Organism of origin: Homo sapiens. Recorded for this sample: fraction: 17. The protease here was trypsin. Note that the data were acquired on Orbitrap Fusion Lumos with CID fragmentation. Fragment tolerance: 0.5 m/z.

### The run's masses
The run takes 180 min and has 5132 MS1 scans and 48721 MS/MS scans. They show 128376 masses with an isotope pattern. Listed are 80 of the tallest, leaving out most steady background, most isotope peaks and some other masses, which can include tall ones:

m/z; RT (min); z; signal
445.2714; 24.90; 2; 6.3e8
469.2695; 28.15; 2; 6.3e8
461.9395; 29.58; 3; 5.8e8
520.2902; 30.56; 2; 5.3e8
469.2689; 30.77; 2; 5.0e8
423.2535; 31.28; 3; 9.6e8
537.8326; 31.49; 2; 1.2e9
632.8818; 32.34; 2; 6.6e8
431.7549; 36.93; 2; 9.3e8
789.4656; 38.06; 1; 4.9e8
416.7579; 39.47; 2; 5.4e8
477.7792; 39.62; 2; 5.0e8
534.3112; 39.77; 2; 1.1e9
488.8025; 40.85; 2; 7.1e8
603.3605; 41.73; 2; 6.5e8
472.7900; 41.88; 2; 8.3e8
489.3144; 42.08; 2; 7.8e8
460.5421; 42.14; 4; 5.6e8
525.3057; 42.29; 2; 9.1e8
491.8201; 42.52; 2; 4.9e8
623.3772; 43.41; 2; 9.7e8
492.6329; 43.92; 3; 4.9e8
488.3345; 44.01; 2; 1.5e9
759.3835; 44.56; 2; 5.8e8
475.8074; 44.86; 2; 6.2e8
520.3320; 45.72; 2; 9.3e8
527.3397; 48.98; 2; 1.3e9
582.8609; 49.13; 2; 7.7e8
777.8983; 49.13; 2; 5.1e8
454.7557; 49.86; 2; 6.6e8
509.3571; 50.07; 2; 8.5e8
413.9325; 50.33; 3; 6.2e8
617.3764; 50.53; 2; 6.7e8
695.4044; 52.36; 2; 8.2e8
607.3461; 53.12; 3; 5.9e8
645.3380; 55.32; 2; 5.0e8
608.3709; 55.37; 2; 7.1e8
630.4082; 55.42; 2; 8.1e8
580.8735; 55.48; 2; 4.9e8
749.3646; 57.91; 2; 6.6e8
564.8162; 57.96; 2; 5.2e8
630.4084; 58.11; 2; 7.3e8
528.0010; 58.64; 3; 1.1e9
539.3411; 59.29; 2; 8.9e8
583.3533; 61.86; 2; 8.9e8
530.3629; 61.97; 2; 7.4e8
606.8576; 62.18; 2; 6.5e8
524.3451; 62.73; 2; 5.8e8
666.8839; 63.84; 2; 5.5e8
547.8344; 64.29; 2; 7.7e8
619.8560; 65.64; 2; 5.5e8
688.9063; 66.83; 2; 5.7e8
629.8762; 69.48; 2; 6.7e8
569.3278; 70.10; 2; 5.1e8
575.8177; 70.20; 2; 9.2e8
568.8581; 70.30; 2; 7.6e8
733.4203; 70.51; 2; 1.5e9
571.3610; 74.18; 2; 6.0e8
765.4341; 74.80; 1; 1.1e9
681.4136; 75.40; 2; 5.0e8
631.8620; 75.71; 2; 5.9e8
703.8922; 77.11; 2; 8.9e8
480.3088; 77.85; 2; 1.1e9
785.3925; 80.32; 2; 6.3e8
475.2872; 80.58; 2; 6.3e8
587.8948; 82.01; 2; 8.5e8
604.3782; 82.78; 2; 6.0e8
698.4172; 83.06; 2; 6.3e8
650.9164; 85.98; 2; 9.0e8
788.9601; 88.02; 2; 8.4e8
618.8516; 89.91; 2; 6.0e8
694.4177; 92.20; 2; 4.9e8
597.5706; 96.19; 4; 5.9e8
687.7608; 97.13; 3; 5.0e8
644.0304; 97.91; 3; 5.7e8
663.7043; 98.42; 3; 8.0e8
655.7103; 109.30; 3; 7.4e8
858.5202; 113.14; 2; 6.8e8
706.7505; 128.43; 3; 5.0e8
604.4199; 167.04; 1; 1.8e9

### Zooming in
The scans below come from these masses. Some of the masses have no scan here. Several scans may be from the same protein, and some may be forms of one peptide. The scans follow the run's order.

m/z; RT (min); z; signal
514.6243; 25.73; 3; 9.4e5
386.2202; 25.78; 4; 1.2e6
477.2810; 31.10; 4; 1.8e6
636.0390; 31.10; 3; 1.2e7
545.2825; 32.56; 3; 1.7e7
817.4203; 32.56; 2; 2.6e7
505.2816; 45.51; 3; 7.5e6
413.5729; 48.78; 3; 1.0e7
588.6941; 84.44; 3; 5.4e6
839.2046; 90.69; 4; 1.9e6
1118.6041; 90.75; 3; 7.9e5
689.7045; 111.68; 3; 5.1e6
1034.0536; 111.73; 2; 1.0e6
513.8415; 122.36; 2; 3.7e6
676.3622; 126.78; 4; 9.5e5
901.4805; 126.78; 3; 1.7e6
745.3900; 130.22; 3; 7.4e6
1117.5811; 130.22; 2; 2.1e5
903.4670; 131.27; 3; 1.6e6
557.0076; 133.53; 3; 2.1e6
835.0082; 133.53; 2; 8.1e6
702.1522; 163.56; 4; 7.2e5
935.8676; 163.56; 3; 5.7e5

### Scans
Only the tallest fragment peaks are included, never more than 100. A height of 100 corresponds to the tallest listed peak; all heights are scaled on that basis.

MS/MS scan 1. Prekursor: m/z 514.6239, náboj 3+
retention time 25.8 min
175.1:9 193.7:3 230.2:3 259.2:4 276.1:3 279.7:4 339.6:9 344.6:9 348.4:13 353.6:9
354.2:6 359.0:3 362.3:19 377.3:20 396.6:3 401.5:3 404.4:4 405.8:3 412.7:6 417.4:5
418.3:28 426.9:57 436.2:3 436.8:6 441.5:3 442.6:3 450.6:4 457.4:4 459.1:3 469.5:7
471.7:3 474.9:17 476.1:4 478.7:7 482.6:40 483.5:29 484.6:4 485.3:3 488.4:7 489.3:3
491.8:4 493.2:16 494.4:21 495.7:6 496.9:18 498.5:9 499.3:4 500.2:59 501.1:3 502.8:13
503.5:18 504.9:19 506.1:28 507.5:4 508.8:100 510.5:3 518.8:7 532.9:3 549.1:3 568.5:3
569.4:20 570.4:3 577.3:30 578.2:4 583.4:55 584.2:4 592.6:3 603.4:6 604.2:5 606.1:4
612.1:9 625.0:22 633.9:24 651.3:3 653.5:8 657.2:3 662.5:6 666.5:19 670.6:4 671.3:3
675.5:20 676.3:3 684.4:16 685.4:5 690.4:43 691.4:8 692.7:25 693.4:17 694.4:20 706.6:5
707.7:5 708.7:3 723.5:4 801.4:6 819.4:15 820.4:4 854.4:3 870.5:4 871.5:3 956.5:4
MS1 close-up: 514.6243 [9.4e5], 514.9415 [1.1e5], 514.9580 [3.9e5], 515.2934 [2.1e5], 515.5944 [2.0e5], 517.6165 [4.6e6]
Best hit: (tmt)-RLSHELAETTR - near certain
From: Protein bicaudal D homolog 2 (BICD2, Q8TD16)
Peaks accounted for:
175.1 → y1
276.1 → y2
362.3 → b4^2+
377.3 → y3
426.9 → b5^2+
506.1 → y4
508.8 → prec-H2O^3+
569.4 → b3-NH3
570.4 → b3-NH3 isotope
577.3 → y5
578.2 → y5 isotope
583.4 → b8^2+
625.0 → b9-H2O^2+
633.9 → b9^2+
675.5 → b10-H2O^2+
684.4 → b10^2+
690.4 → y6
691.4 → y6 isotope
723.5 → b4
819.4 → y7
820.4 → y7 isotope
956.5 → y8

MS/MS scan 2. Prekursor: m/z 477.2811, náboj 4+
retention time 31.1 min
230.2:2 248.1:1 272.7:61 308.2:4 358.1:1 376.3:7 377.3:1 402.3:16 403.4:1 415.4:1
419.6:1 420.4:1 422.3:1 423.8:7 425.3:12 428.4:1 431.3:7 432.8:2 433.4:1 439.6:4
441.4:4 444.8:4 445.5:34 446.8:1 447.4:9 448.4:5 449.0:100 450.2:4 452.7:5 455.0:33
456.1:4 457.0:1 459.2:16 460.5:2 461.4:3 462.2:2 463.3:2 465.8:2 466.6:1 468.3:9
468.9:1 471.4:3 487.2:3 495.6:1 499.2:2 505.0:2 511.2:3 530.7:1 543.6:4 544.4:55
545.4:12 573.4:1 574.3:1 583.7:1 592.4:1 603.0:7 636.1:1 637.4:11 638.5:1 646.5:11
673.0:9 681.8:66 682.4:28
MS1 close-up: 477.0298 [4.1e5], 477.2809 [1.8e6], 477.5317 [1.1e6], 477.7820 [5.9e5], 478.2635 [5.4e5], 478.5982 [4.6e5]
Best hit: (tmt)-ATSK(tmt)PM(ox)GGSAPAK(tmt) - near certain
From: Cytoskeleton-associated protein 5 (CKAP5, Q14008)
Peaks accounted for:
272.7 → y3^2+
376.3 → y1
377.3 → y1 isotope
402.3 → b2
403.4 → b2 isotope
423.8 → b4^2+
447.4 → y2
461.4 → a3
471.4 → b3-H2O
544.4 → y3
545.4 → y3 isotope
603.0 → b8^2+
637.4 → b9-H2O^2+
646.5 → b9^2+
673.0 → b10-H2O^2+
681.8 → b10^2+

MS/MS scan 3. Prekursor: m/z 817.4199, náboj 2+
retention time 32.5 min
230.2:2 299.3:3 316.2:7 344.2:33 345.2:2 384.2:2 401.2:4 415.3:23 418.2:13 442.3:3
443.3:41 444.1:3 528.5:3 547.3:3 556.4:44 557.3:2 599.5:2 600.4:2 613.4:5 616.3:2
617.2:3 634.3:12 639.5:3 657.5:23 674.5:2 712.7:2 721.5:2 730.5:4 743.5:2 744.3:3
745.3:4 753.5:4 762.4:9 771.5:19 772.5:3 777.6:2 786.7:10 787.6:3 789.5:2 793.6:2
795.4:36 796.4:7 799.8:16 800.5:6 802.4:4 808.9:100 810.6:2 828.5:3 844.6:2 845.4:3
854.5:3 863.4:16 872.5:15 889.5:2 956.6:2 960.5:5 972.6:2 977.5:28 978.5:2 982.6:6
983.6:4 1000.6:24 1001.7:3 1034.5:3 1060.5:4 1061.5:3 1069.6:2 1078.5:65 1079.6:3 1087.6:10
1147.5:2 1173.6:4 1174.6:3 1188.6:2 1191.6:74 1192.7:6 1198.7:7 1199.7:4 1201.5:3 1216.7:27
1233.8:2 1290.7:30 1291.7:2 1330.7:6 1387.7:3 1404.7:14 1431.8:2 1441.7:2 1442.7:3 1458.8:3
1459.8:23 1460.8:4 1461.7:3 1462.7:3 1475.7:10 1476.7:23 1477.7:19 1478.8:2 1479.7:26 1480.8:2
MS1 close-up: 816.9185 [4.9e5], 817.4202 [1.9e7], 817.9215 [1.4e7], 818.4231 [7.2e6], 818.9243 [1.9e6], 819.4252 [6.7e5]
Best hit: (tmt)-NVLTNTQSENER - near certain
From: Protein bicaudal D homolog 2 (BICD2, Q8TD16)
Peaks accounted for:
316.2 → a1
344.2 → b1
401.2 → y3-NH3
415.3 → a2
418.2 → y3
443.3 → b2
444.1 → b2 isotope
528.5 → a3
547.3 → y4
556.4 → b3
557.3 → b3 isotope
616.3 → y5-H2O
617.2 → y5-NH3
634.3 → y5
639.5 → b4-H2O
657.5 → b4
743.5 → a5
744.3 → y6-H2O
745.3 → y6-NH3
753.5 → b5-H2O
762.4 → y6
771.5 → b5
772.5 → b5 isotope
808.9 → prec-H2O^2+
844.6 → a6
845.4 → y7-H2O
854.5 → b6-H2O
863.4 → y7
872.5 → b6
960.5 → y8-NH3
972.6 → a7
977.5 → y8
978.5 → y8 isotope
982.6 → b7-H2O
1000.6 → b7
1001.7 → b7 isotope
1060.5 → y9-H2O
1069.6 → b8-H2O
1078.5 → y9
1079.6 → y9 isotope
1087.6 → b8
1173.6 → y10-H2O
1188.6 → a9
1191.6 → y10
1192.7 → y10 isotope
1198.7 → b9-H2O
1216.7 → b9
1290.7 → y11
1291.7 → y11 isotope
1330.7 → b10
1441.7 → b11-H2O
1442.7 → b11-NH3
1459.8 → b11
1460.8 → b11 isotope

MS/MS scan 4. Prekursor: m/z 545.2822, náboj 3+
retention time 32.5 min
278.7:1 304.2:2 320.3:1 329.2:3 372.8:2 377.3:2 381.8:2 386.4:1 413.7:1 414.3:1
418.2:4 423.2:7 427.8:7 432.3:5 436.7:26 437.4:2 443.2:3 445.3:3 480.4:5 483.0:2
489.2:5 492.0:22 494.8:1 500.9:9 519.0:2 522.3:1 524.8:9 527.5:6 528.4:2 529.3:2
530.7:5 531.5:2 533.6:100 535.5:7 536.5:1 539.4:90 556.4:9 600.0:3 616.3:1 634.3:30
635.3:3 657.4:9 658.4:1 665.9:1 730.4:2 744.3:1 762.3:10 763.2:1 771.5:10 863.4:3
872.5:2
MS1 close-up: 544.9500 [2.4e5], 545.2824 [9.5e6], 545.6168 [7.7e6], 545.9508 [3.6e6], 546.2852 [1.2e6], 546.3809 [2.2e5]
The same neutral mass as scan 3, at another charge and at about the same time. Recurring here: that scan's b3, b4, b5, b6, y3, y5, y6 and y7.
Best hit: (tmt)-NVLTNTQSENER - near certain
From: Protein bicaudal D homolog 2 (BICD2, Q8TD16)
Peaks accounted for:
418.2 → y3
423.2 → y7-H2O^2+
427.8 → b6-H2O^2+
432.3 → y7^2+
436.7 → b6^2+
443.2 → b2
489.2 → y8^2+
492.0 → b7-H2O^2+
500.9 → b7^2+
530.7 → y9-H2O^2+
535.5 → b8-H2O^2+
556.4 → b3
600.0 → b9-H2O^2+
634.3 → y5
635.3 → y5 isotope
657.4 → b4
658.4 → b4 isotope
730.4 → b11^2+
762.3 → y6
763.2 → y6 isotope
771.5 → b5
863.4 → y7
872.5 → b6

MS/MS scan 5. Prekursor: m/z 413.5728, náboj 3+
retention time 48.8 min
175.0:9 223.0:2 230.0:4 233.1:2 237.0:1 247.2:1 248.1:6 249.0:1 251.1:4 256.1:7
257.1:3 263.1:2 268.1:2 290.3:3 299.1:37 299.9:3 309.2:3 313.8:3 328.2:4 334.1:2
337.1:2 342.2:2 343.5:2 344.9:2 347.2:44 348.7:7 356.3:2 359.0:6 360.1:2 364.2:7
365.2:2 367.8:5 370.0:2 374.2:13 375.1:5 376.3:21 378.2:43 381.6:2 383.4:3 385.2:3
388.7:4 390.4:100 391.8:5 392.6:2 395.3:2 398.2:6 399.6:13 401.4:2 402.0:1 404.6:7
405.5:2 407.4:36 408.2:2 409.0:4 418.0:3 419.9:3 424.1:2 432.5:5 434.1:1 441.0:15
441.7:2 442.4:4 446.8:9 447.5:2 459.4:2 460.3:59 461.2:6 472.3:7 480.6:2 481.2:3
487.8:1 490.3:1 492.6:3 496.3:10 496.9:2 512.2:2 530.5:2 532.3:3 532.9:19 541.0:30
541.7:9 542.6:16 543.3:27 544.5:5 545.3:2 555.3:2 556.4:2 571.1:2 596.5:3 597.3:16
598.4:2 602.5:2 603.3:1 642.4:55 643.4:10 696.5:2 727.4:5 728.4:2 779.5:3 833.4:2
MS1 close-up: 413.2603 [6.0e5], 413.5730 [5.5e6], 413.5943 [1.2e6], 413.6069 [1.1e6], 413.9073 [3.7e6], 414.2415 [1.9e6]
Best hit: (tmt)-EIAVHIGDR - near certain
From: Cytoskeleton-associated protein 5 (CKAP5, Q14008)
Peaks accounted for:
175.0 → y1
299.1 → y5^2+
347.2 → y3
348.7 → y6^2+
390.4 → b5^2+
441.0 → y8^2+
446.8 → b6^2+
460.3 → y4
461.2 → y4 isotope
472.3 → b2
532.9 → b8^2+
543.3 → b3
544.5 → b3 isotope
597.3 → y5
598.4 → y5 isotope
642.4 → b4
643.4 → b4 isotope
779.5 → b5

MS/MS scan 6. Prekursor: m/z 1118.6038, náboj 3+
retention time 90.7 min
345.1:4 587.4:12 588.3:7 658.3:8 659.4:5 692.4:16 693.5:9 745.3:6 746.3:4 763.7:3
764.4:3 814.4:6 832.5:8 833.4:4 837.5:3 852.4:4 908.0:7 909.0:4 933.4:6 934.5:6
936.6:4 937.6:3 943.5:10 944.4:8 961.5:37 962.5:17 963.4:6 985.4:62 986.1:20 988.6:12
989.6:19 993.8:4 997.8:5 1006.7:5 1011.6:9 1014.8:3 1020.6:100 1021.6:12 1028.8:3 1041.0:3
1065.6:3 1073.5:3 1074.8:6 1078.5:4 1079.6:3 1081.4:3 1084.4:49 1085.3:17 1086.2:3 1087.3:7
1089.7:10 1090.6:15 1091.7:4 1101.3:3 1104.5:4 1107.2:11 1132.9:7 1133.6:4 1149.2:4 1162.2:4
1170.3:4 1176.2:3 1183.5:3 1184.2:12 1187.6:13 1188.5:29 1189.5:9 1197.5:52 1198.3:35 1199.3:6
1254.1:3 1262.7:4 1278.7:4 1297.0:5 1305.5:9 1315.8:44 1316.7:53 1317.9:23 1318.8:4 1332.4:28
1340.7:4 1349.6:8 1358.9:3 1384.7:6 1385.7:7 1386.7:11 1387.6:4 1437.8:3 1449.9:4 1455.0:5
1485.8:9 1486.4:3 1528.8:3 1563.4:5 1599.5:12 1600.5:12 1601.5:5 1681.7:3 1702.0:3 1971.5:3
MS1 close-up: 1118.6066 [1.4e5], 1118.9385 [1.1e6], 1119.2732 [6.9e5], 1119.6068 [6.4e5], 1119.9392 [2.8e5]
Best hit: (tmt)-DLEASSEPEPTPGAAK(tmt)PETPQAPPLLPR - near certain
From: Synaptojanin-2 (SYNJ2, O15056)
Peaks accounted for:
345.1 → b1
587.4 → b3
658.3 → b4
692.4 → y6
693.5 → y6 isotope
745.3 → b5
814.4 → b6-H2O
832.5 → b6
833.4 → b6 isotope
908.0 → y15^2+
936.6 → y16^2+
943.5 → b7-H2O
961.5 → b7
962.5 → b7 isotope
985.4 → y17^2+
988.6 → y9
1084.4 → y19^2+
1089.7 → y10
1187.6 → b9
1197.5 → y21^2+
1305.5 → y23^2+
1315.8 → y12
1385.7 → b11

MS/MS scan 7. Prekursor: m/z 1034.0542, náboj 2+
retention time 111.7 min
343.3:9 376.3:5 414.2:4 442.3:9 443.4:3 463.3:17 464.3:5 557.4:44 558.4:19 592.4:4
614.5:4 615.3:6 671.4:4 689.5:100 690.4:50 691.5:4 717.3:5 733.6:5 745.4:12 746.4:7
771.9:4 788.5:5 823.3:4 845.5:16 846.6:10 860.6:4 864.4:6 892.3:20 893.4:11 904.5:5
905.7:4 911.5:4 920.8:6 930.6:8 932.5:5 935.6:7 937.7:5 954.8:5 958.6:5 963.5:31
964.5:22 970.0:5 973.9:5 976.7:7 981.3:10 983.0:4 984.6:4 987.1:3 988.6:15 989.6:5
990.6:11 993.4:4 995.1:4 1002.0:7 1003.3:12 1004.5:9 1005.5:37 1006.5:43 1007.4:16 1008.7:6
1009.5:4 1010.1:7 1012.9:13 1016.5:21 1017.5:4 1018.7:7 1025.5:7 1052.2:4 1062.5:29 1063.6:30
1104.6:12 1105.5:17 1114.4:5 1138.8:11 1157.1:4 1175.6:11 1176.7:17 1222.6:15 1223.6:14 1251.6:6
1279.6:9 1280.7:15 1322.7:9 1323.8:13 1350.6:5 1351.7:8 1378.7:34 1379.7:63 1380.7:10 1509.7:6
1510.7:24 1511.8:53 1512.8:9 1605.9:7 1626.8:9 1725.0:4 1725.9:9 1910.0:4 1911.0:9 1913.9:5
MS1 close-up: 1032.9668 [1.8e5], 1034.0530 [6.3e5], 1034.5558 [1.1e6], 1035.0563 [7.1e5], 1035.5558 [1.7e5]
Best hit: (tmt)-IVDGMFAVC(cam)GVPESK(tmt) - near certain
From: Histidine--tRNA ligase, mitochondrial (HARS2, P49590)
Peaks accounted for:
343.3 → b1
376.3 → y1
414.2 → a2
442.3 → b2
443.4 → b2 isotope
463.3 → y2
464.3 → y2 isotope
557.4 → b3
558.4 → b3 isotope
592.4 → y3
614.5 → b4
671.4 → y4-H2O
689.5 → y4
690.4 → y4 isotope
717.3 → a5
745.4 → b5
746.4 → b5 isotope
788.5 → y5
845.5 → y6
846.6 → y6 isotope
864.4 → a6
935.6 → a7
963.5 → b7
964.5 → b7 isotope
988.6 → y7-NH3
989.6 → y7-NH3 isotope
1005.5 → y7
1062.5 → b8
1104.6 → y8
1175.6 → y9
1222.6 → b9
1223.6 → b9 isotope
1279.6 → b10
1322.7 → y10
1378.7 → b11
1510.7 → y12
1725.0 → y14

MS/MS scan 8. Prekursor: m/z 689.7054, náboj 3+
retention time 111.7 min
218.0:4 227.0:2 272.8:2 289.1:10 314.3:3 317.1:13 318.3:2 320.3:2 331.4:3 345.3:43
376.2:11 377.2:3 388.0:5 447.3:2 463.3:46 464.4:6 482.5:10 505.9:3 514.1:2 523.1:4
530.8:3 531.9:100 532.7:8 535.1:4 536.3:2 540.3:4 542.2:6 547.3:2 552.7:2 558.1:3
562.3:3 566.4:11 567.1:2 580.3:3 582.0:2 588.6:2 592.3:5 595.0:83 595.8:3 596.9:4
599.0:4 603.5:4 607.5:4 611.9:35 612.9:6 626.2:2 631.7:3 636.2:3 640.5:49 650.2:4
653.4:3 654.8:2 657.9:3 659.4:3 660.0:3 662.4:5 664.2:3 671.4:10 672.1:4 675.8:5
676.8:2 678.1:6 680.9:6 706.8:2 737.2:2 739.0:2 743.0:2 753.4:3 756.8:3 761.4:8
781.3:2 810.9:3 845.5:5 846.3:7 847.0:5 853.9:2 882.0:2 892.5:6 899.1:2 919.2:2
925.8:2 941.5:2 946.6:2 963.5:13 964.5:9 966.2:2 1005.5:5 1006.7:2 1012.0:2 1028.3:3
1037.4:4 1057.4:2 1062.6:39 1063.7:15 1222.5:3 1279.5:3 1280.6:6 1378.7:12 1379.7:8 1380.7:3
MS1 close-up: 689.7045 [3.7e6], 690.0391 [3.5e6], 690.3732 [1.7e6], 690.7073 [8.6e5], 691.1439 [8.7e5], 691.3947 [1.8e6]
The same neutral mass as scan 7, at another charge and at about the same time. The peaks in common include scan 7's b7, b8, b11, y1, y2, y3, y6 and y7.
Best hit: (tmt)-IVDGMFAVC(cam)GVPESK(tmt) - near certain
From: Histidine--tRNA ligase, mitochondrial (HARS2, P49590)
Peaks accounted for:
345.3 → y4^2+
376.2 → y1
377.2 → y1 isotope
463.3 → y2
464.4 → y2 isotope
482.5 → b7^2+
531.9 → b8^2+
592.3 → y3
611.9 → b9^2+
640.5 → b10^2+
671.4 → y4-H2O
845.5 → y6
892.5 → b6
963.5 → b7
964.5 → b7 isotope
1005.5 → y7
1006.7 → y7 isotope
1062.6 → b8
1063.7 → b8 isotope
1378.7 → b11
1379.7 → b11 isotope

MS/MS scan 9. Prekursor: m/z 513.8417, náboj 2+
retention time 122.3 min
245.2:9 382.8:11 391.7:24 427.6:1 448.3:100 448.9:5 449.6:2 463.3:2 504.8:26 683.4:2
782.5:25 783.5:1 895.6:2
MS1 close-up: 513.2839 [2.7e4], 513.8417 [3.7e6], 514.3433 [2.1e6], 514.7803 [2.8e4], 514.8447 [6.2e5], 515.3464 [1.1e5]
Best hit: (tmt)-VPVASVLI - likely / (tmt)-VPVASVLL - long shot
The sequence fits with Ile and with Leu.
From: Protein spinster homolog 1 (SPNS1, Q9H2V7) (or a close relative)
Fragments explained for the leading candidate:
245.2 → y2
504.8 → prec-H2O^2+
683.4 → b5
782.5 → b6
783.5 → b6 isotope
895.6 → b7

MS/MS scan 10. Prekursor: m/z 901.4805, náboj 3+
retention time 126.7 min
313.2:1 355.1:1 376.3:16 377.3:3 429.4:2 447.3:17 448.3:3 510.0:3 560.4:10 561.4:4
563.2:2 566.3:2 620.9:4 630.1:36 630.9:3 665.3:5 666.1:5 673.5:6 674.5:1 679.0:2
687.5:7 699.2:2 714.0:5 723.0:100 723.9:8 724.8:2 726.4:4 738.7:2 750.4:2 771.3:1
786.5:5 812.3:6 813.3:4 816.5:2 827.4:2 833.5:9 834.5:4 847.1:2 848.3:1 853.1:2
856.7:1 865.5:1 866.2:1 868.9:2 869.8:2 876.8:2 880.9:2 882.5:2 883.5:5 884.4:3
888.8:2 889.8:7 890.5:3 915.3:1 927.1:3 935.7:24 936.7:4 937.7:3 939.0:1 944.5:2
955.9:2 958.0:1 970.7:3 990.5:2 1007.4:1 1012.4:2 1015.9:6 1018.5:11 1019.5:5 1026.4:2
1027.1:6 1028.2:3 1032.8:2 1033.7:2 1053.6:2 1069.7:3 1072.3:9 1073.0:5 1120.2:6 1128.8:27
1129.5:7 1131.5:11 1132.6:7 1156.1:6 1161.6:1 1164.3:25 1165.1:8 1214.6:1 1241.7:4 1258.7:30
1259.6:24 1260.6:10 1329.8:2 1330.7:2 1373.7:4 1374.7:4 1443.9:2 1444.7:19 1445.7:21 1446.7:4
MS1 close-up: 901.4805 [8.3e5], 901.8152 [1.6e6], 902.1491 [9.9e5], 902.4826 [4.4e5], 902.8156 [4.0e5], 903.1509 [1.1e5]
Best hit: (tmt)-SVFYYEIQNAPEQAC(cam)LLAK(tmt) - near certain
From: 14-3-3 protein eta (YWHAH, Q04917)
Peaks accounted for:
376.3 → y1
377.3 → y1 isotope
447.3 → y2
448.3 → y2 isotope
560.4 → y3
561.4 → y3 isotope
630.1 → y9^2+
665.3 → y10^2+
673.5 → y4
674.5 → y4 isotope
687.5 → b9^2+
723.0 → b10^2+
726.4 → b4
786.5 → y12^2+
833.5 → y5
834.5 → y5 isotope
935.7 → b14^2+
990.5 → a6
1018.5 → b6
1019.5 → b6 isotope
1072.3 → b16^2+
1128.8 → b17^2+
1131.5 → b7
1132.6 → b7 isotope
1164.3 → b18^2+
1258.7 → y9
1329.8 → y10
1330.7 → y10 isotope
1373.7 → b9
1374.7 → b9 isotope
1443.9 → y11
1444.7 → b10
1445.7 → b10 isotope

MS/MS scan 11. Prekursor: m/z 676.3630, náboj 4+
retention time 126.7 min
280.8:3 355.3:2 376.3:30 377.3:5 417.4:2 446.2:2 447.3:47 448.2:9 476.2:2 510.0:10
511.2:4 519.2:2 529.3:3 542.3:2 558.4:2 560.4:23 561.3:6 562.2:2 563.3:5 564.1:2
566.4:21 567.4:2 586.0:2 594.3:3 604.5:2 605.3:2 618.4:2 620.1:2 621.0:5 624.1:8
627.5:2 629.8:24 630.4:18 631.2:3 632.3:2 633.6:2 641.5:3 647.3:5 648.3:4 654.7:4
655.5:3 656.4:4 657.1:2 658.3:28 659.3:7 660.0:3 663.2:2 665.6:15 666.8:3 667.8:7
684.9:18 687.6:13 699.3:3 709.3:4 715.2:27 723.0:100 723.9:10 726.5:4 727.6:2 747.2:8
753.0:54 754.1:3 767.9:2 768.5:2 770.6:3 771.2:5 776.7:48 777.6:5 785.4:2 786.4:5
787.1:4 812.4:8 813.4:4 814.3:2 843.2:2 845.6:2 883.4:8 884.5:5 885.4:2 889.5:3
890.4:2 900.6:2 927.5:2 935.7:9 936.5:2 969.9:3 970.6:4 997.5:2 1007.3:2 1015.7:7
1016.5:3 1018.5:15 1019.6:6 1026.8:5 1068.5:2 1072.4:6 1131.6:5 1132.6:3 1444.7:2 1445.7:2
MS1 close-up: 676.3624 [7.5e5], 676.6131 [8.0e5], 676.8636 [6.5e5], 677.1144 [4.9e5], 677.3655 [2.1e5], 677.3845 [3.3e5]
The same neutral mass as scan 10, at another charge and at about the same time. Shared peaks include that scan's b10, b14^2+, y1, y2, y3, y9^2+, y10^2+ and y12^2+.
Best hit: (tmt)-SVFYYEIQNAPEQAC(cam)LLAK(tmt) - near certain
From: 14-3-3 protein eta (YWHAH, Q04917)
Peaks accounted for:
376.3 → y1
377.3 → y1 isotope
447.3 → y2
448.2 → y2 isotope
510.0 → b6^2+
560.4 → y3
561.3 → y3 isotope
563.3 → b3
564.1 → b3 isotope
566.4 → b7^2+
629.8 → y9^2+
665.6 → y10^2+
687.6 → b9^2+
726.5 → b4
727.6 → b4 isotope
786.4 → y12^2+
843.2 → y13^2+
889.5 → b5
890.4 → b5 isotope
935.7 → b14^2+
1018.5 → b6
1019.6 → b6 isotope
1131.6 → b7
1132.6 → b7 isotope
1444.7 → b10

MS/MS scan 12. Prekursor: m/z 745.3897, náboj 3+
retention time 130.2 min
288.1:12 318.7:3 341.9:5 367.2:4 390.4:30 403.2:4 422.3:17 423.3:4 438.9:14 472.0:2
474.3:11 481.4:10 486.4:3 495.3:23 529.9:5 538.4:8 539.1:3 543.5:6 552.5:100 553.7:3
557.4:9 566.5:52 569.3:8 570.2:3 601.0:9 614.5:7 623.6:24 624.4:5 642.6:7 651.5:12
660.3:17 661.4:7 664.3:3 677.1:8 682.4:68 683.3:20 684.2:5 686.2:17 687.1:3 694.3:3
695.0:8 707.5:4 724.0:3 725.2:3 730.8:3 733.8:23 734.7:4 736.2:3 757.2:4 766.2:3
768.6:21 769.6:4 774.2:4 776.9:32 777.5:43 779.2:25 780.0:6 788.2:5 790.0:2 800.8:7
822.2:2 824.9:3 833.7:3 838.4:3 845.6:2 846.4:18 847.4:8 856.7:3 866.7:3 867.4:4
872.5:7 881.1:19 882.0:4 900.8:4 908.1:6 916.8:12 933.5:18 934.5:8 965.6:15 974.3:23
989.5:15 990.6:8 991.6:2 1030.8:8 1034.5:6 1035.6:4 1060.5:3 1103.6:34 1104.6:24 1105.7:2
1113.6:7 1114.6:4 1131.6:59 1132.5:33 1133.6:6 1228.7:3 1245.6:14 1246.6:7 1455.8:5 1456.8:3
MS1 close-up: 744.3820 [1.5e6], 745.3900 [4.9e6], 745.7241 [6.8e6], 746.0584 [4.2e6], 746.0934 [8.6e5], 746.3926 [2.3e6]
Best hit: (tmt)-HSDLPPLNPTSWWADLR - near certain
From: Protein spinster homolog 1 (SPNS1, Q9H2V7)
Peaks accounted for:
288.1 → y2
367.2 → b1
390.4 → b5^2+
403.2 → y3
438.9 → b6^2+
474.3 → y4
495.3 → b7^2+
552.5 → b8^2+
557.4 → y9-H2O^2+
566.5 → y9^2+
569.3 → b3
570.2 → b3 isotope
601.0 → b9^2+
623.6 → y10^2+
651.5 → b10^2+
660.3 → y5
661.4 → y5 isotope
664.3 → b4-H2O
682.4 → b4
683.3 → b4 isotope
695.0 → b11^2+
776.9 → y13^2+
779.2 → b12-H2O^2+
846.4 → y6
847.4 → y6 isotope
881.1 → b13^2+
916.8 → b14^2+
933.5 → y7
974.3 → b15^2+
989.5 → b7
990.6 → b7 isotope
1030.8 → b16^2+
1034.5 → y8
1035.6 → y8 isotope
1103.6 → b8
1104.6 → b8 isotope
1131.6 → y9
1132.5 → y9 isotope
1245.6 → y10
1246.6 → y10 isotope
1455.8 → y12
1456.8 → y12 isotope

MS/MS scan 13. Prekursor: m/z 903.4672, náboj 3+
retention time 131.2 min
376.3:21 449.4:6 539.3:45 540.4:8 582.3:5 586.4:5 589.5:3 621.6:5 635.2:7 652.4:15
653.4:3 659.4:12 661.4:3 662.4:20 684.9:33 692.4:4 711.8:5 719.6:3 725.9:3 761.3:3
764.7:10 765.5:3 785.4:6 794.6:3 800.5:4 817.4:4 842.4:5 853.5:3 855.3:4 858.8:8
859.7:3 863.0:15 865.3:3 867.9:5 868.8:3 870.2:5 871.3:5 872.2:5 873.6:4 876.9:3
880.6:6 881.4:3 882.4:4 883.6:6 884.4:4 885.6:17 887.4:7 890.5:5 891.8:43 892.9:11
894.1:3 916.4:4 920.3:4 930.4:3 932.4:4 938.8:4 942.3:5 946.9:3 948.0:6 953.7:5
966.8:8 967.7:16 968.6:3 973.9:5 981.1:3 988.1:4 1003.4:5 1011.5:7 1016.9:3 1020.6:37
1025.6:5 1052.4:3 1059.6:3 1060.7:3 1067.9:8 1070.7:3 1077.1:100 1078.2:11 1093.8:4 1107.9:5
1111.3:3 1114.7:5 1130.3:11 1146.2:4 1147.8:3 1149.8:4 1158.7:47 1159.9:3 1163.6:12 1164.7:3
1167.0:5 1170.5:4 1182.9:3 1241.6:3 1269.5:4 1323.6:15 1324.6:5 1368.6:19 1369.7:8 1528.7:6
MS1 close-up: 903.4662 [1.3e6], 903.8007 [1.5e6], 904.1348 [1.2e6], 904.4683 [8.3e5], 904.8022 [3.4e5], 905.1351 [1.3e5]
Best hit: no peptide assigned

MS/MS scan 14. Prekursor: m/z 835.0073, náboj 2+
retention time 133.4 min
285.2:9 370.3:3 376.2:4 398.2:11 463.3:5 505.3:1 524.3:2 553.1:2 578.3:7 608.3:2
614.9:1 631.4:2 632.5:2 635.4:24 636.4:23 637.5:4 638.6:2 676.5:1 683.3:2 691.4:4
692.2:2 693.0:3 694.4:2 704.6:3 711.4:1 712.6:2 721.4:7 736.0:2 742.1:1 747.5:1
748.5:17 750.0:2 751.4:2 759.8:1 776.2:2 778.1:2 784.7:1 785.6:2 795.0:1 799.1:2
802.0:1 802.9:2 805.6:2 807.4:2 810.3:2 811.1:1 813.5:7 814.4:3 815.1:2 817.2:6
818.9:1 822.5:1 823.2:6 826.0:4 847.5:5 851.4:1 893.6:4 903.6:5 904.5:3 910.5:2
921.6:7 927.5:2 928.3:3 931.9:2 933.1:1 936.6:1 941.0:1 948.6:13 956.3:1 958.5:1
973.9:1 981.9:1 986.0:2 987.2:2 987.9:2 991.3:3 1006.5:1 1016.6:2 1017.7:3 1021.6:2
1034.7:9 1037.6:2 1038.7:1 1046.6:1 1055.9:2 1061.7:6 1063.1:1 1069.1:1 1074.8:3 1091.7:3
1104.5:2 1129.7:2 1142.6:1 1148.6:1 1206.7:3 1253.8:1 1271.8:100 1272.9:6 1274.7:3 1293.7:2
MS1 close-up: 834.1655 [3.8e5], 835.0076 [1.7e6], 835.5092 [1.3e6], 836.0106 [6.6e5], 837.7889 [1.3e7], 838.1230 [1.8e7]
Best hit: NLGIPIITVLGDSK(tmt) - near certain
From: Cytoskeleton-associated protein 5 (CKAP5, Q14008)
Peaks accounted for:
285.2 → b3
370.3 → a4
376.2 → y1
398.2 → b4
463.3 → y2
578.3 → y3
608.3 → b6
635.4 → y4
693.0 → y11^2+
704.6 → b7-NH3
721.4 → b7
748.5 → y5
805.6 → b8-NH3
826.0 → prec-H2O^2+
847.5 → y6
893.6 → a9
903.6 → b9-H2O
921.6 → b9
948.6 → y7
1016.6 → b10-H2O
1017.7 → b10-NH3
1034.7 → b10
1061.7 → y8
1074.8 → b11-NH3
1091.7 → b11
1206.7 → b12
1271.8 → y10
1272.9 → y10 isotope

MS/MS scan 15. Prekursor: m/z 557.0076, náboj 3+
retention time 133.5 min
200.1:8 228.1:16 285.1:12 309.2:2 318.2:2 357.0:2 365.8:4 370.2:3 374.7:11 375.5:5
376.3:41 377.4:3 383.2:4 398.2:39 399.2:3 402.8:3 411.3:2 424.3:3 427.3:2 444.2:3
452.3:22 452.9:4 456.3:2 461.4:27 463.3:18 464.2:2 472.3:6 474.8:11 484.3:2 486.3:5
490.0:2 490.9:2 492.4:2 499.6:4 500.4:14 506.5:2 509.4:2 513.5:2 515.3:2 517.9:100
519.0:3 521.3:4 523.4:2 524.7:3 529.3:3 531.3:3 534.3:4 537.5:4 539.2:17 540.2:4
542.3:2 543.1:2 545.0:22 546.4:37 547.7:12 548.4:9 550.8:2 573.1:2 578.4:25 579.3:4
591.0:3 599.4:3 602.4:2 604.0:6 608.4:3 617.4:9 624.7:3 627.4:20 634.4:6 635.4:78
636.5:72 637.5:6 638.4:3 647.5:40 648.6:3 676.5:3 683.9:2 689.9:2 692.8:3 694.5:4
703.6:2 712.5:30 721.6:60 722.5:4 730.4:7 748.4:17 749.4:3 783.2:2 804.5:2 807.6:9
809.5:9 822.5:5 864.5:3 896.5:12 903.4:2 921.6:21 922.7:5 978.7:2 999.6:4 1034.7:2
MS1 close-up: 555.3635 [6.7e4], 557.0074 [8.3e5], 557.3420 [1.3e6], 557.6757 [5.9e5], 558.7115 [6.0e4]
The same neutral mass as scan 14, at another charge and at about the same time. The peaks in common include that scan's b6, b9, b10, y1, y2, y3, y4 and y5.
Best hit: NLGIPIITVLGDSK(tmt) - near certain
From: Cytoskeleton-associated protein 5 (CKAP5, Q14008)
Peaks accounted for:
200.1 → a2
228.1 → b2
285.1 → b3
374.7 → y5^2+
376.3 → y1
377.4 → y1 isotope
398.2 → b4
399.2 → b4 isotope
452.3 → b9-H2O^2+
461.4 → b9^2+
463.3 → y2
464.2 → y2 isotope
474.8 → y7^2+
517.9 → b10^2+
531.3 → y8^2+
546.4 → b11^2+
578.4 → y3
579.3 → y3 isotope
608.4 → b6
617.4 → y4-H2O
627.4 → y10-H2O^2+
635.4 → y4
647.5 → b13^2+
712.5 → y12-H2O^2+
721.6 → y12^2+ or b7
730.4 → y5-H2O
748.4 → y5
749.4 → y5 isotope
804.5 → b8-H2O
822.5 → b8
921.6 → b9
922.7 → b9 isotope
1034.7 → b10

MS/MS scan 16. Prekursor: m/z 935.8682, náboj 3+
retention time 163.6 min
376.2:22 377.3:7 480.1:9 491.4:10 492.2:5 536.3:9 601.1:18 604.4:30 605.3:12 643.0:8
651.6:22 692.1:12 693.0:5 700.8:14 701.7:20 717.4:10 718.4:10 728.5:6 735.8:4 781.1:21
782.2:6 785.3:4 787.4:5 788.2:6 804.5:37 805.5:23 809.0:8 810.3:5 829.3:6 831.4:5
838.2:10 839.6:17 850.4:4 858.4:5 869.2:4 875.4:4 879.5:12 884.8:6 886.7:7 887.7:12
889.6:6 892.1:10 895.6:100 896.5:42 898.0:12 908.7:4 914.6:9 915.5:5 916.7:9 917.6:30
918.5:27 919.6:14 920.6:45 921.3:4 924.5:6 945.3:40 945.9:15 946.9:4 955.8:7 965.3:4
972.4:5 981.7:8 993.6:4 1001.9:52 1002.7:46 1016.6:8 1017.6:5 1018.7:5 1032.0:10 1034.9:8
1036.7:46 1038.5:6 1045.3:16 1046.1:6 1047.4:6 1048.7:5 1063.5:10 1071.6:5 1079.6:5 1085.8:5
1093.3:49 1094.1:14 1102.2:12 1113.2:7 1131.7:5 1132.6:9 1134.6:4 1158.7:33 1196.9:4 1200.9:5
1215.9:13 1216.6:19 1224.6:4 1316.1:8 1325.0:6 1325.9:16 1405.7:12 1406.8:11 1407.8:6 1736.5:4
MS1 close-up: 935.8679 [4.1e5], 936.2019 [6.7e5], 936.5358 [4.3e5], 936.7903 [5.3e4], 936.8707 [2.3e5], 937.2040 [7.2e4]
Best hit: (tmt)-IEK(tmt)ELETVC(cam)NDVLSLLDK(tmt) - near certain
From: 14-3-3 protein eta (YWHAH, Q04917)
Peaks accounted for:
376.2 → y1
377.3 → y1 isotope
480.1 → b4^2+
491.4 → y2
536.3 → b5^2+
601.1 → b6^2+
604.4 → y3
605.3 → y3 isotope
651.6 → b7^2+
717.4 → y4
781.1 → b9^2+
787.4 → y5-NH3
804.5 → y5
805.5 → y5 isotope
838.2 → b10^2+
895.6 → b11^2+
917.6 → y6
924.5 → y14^2+
945.3 → b12^2+
1001.9 → b13^2+
1016.6 → y7
1017.6 → y7 isotope
1045.3 → b14^2+
1071.6 → b5
1131.7 → y8
1200.9 → b6
1215.9 → b17^2+
1405.7 → y10
1406.8 → y10 isotope

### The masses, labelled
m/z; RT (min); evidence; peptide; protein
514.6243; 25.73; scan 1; (tmt)-RLSHELAETTR; BICD2
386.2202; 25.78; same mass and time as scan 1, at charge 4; (tmt)-RLSHELAETTR; BICD2
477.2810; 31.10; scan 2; (tmt)-ATSK(tmt)PM(ox)GGSAPAK(tmt); CKAP5
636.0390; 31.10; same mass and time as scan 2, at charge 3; (tmt)-ATSK(tmt)PM(ox)GGSAPAK(tmt); CKAP5
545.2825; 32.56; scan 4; (tmt)-NVLTNTQSENER; BICD2
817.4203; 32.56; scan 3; (tmt)-NVLTNTQSENER; BICD2
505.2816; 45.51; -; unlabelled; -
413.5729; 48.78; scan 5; (tmt)-EIAVHIGDR; CKAP5
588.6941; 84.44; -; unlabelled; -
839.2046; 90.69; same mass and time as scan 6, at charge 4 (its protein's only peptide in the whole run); (tmt)-DLEASSEPEPTPGAAK(tmt)PETPQAPPLLPR; SYNJ2 (rests on one peptide)
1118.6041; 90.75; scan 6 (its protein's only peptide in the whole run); (tmt)-DLEASSEPEPTPGAAK(tmt)PETPQAPPLLPR; SYNJ2 (rests on one peptide)
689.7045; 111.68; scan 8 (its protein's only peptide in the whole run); (tmt)-IVDGMFAVC(cam)GVPESK(tmt); HARS2 (rests on one peptide)
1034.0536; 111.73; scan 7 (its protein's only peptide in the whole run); (tmt)-IVDGMFAVC(cam)GVPESK(tmt); HARS2 (rests on one peptide)
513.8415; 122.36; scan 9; (tmt)-VPVASVLI (I or L uncertain); SPNS1 (or a close relative)
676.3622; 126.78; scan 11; (tmt)-SVFYYEIQNAPEQAC(cam)LLAK(tmt); YWHAH
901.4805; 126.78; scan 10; (tmt)-SVFYYEIQNAPEQAC(cam)LLAK(tmt); YWHAH
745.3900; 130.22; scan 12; (tmt)-HSDLPPLNPTSWWADLR; SPNS1
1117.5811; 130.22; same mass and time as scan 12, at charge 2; (tmt)-HSDLPPLNPTSWWADLR; SPNS1
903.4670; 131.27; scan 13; unlabelled; -
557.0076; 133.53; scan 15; NLGIPIITVLGDSK(tmt); CKAP5
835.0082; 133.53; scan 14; NLGIPIITVLGDSK(tmt); CKAP5
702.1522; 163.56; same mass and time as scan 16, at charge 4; (tmt)-IEK(tmt)ELETVC(cam)NDVLSLLDK(tmt); YWHAH
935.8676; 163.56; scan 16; (tmt)-IEK(tmt)ELETVC(cam)NDVLSLLDK(tmt); YWHAH

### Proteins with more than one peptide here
- Scans 1, 3 and 4: 2 peptides of Protein bicaudal D homolog 2 (BICD2, Q8TD16). These scans cover residues 28-38 and 130-141 of its 824 residues.
- Scans 2, 5, 14 and 15: 3 peptides of Cytoskeleton-associated protein 5 (CKAP5, Q14008). These scans cover residues 941-954, 1090-1102 and 1370-1378 of its 2032 residues.
- Scans 9 and 12: 2 peptides of Protein spinster homolog 1 (SPNS1, Q9H2V7). These scans cover residues 249-265 and 521-528 of its 528 residues. 1 of the peptides could also come from a close relative.
- Scans 10, 11 and 16: 2 peptides of 14-3-3 protein eta (YWHAH, Q04917). These scans cover residues 89-106 and 180-198 of its 246 residues.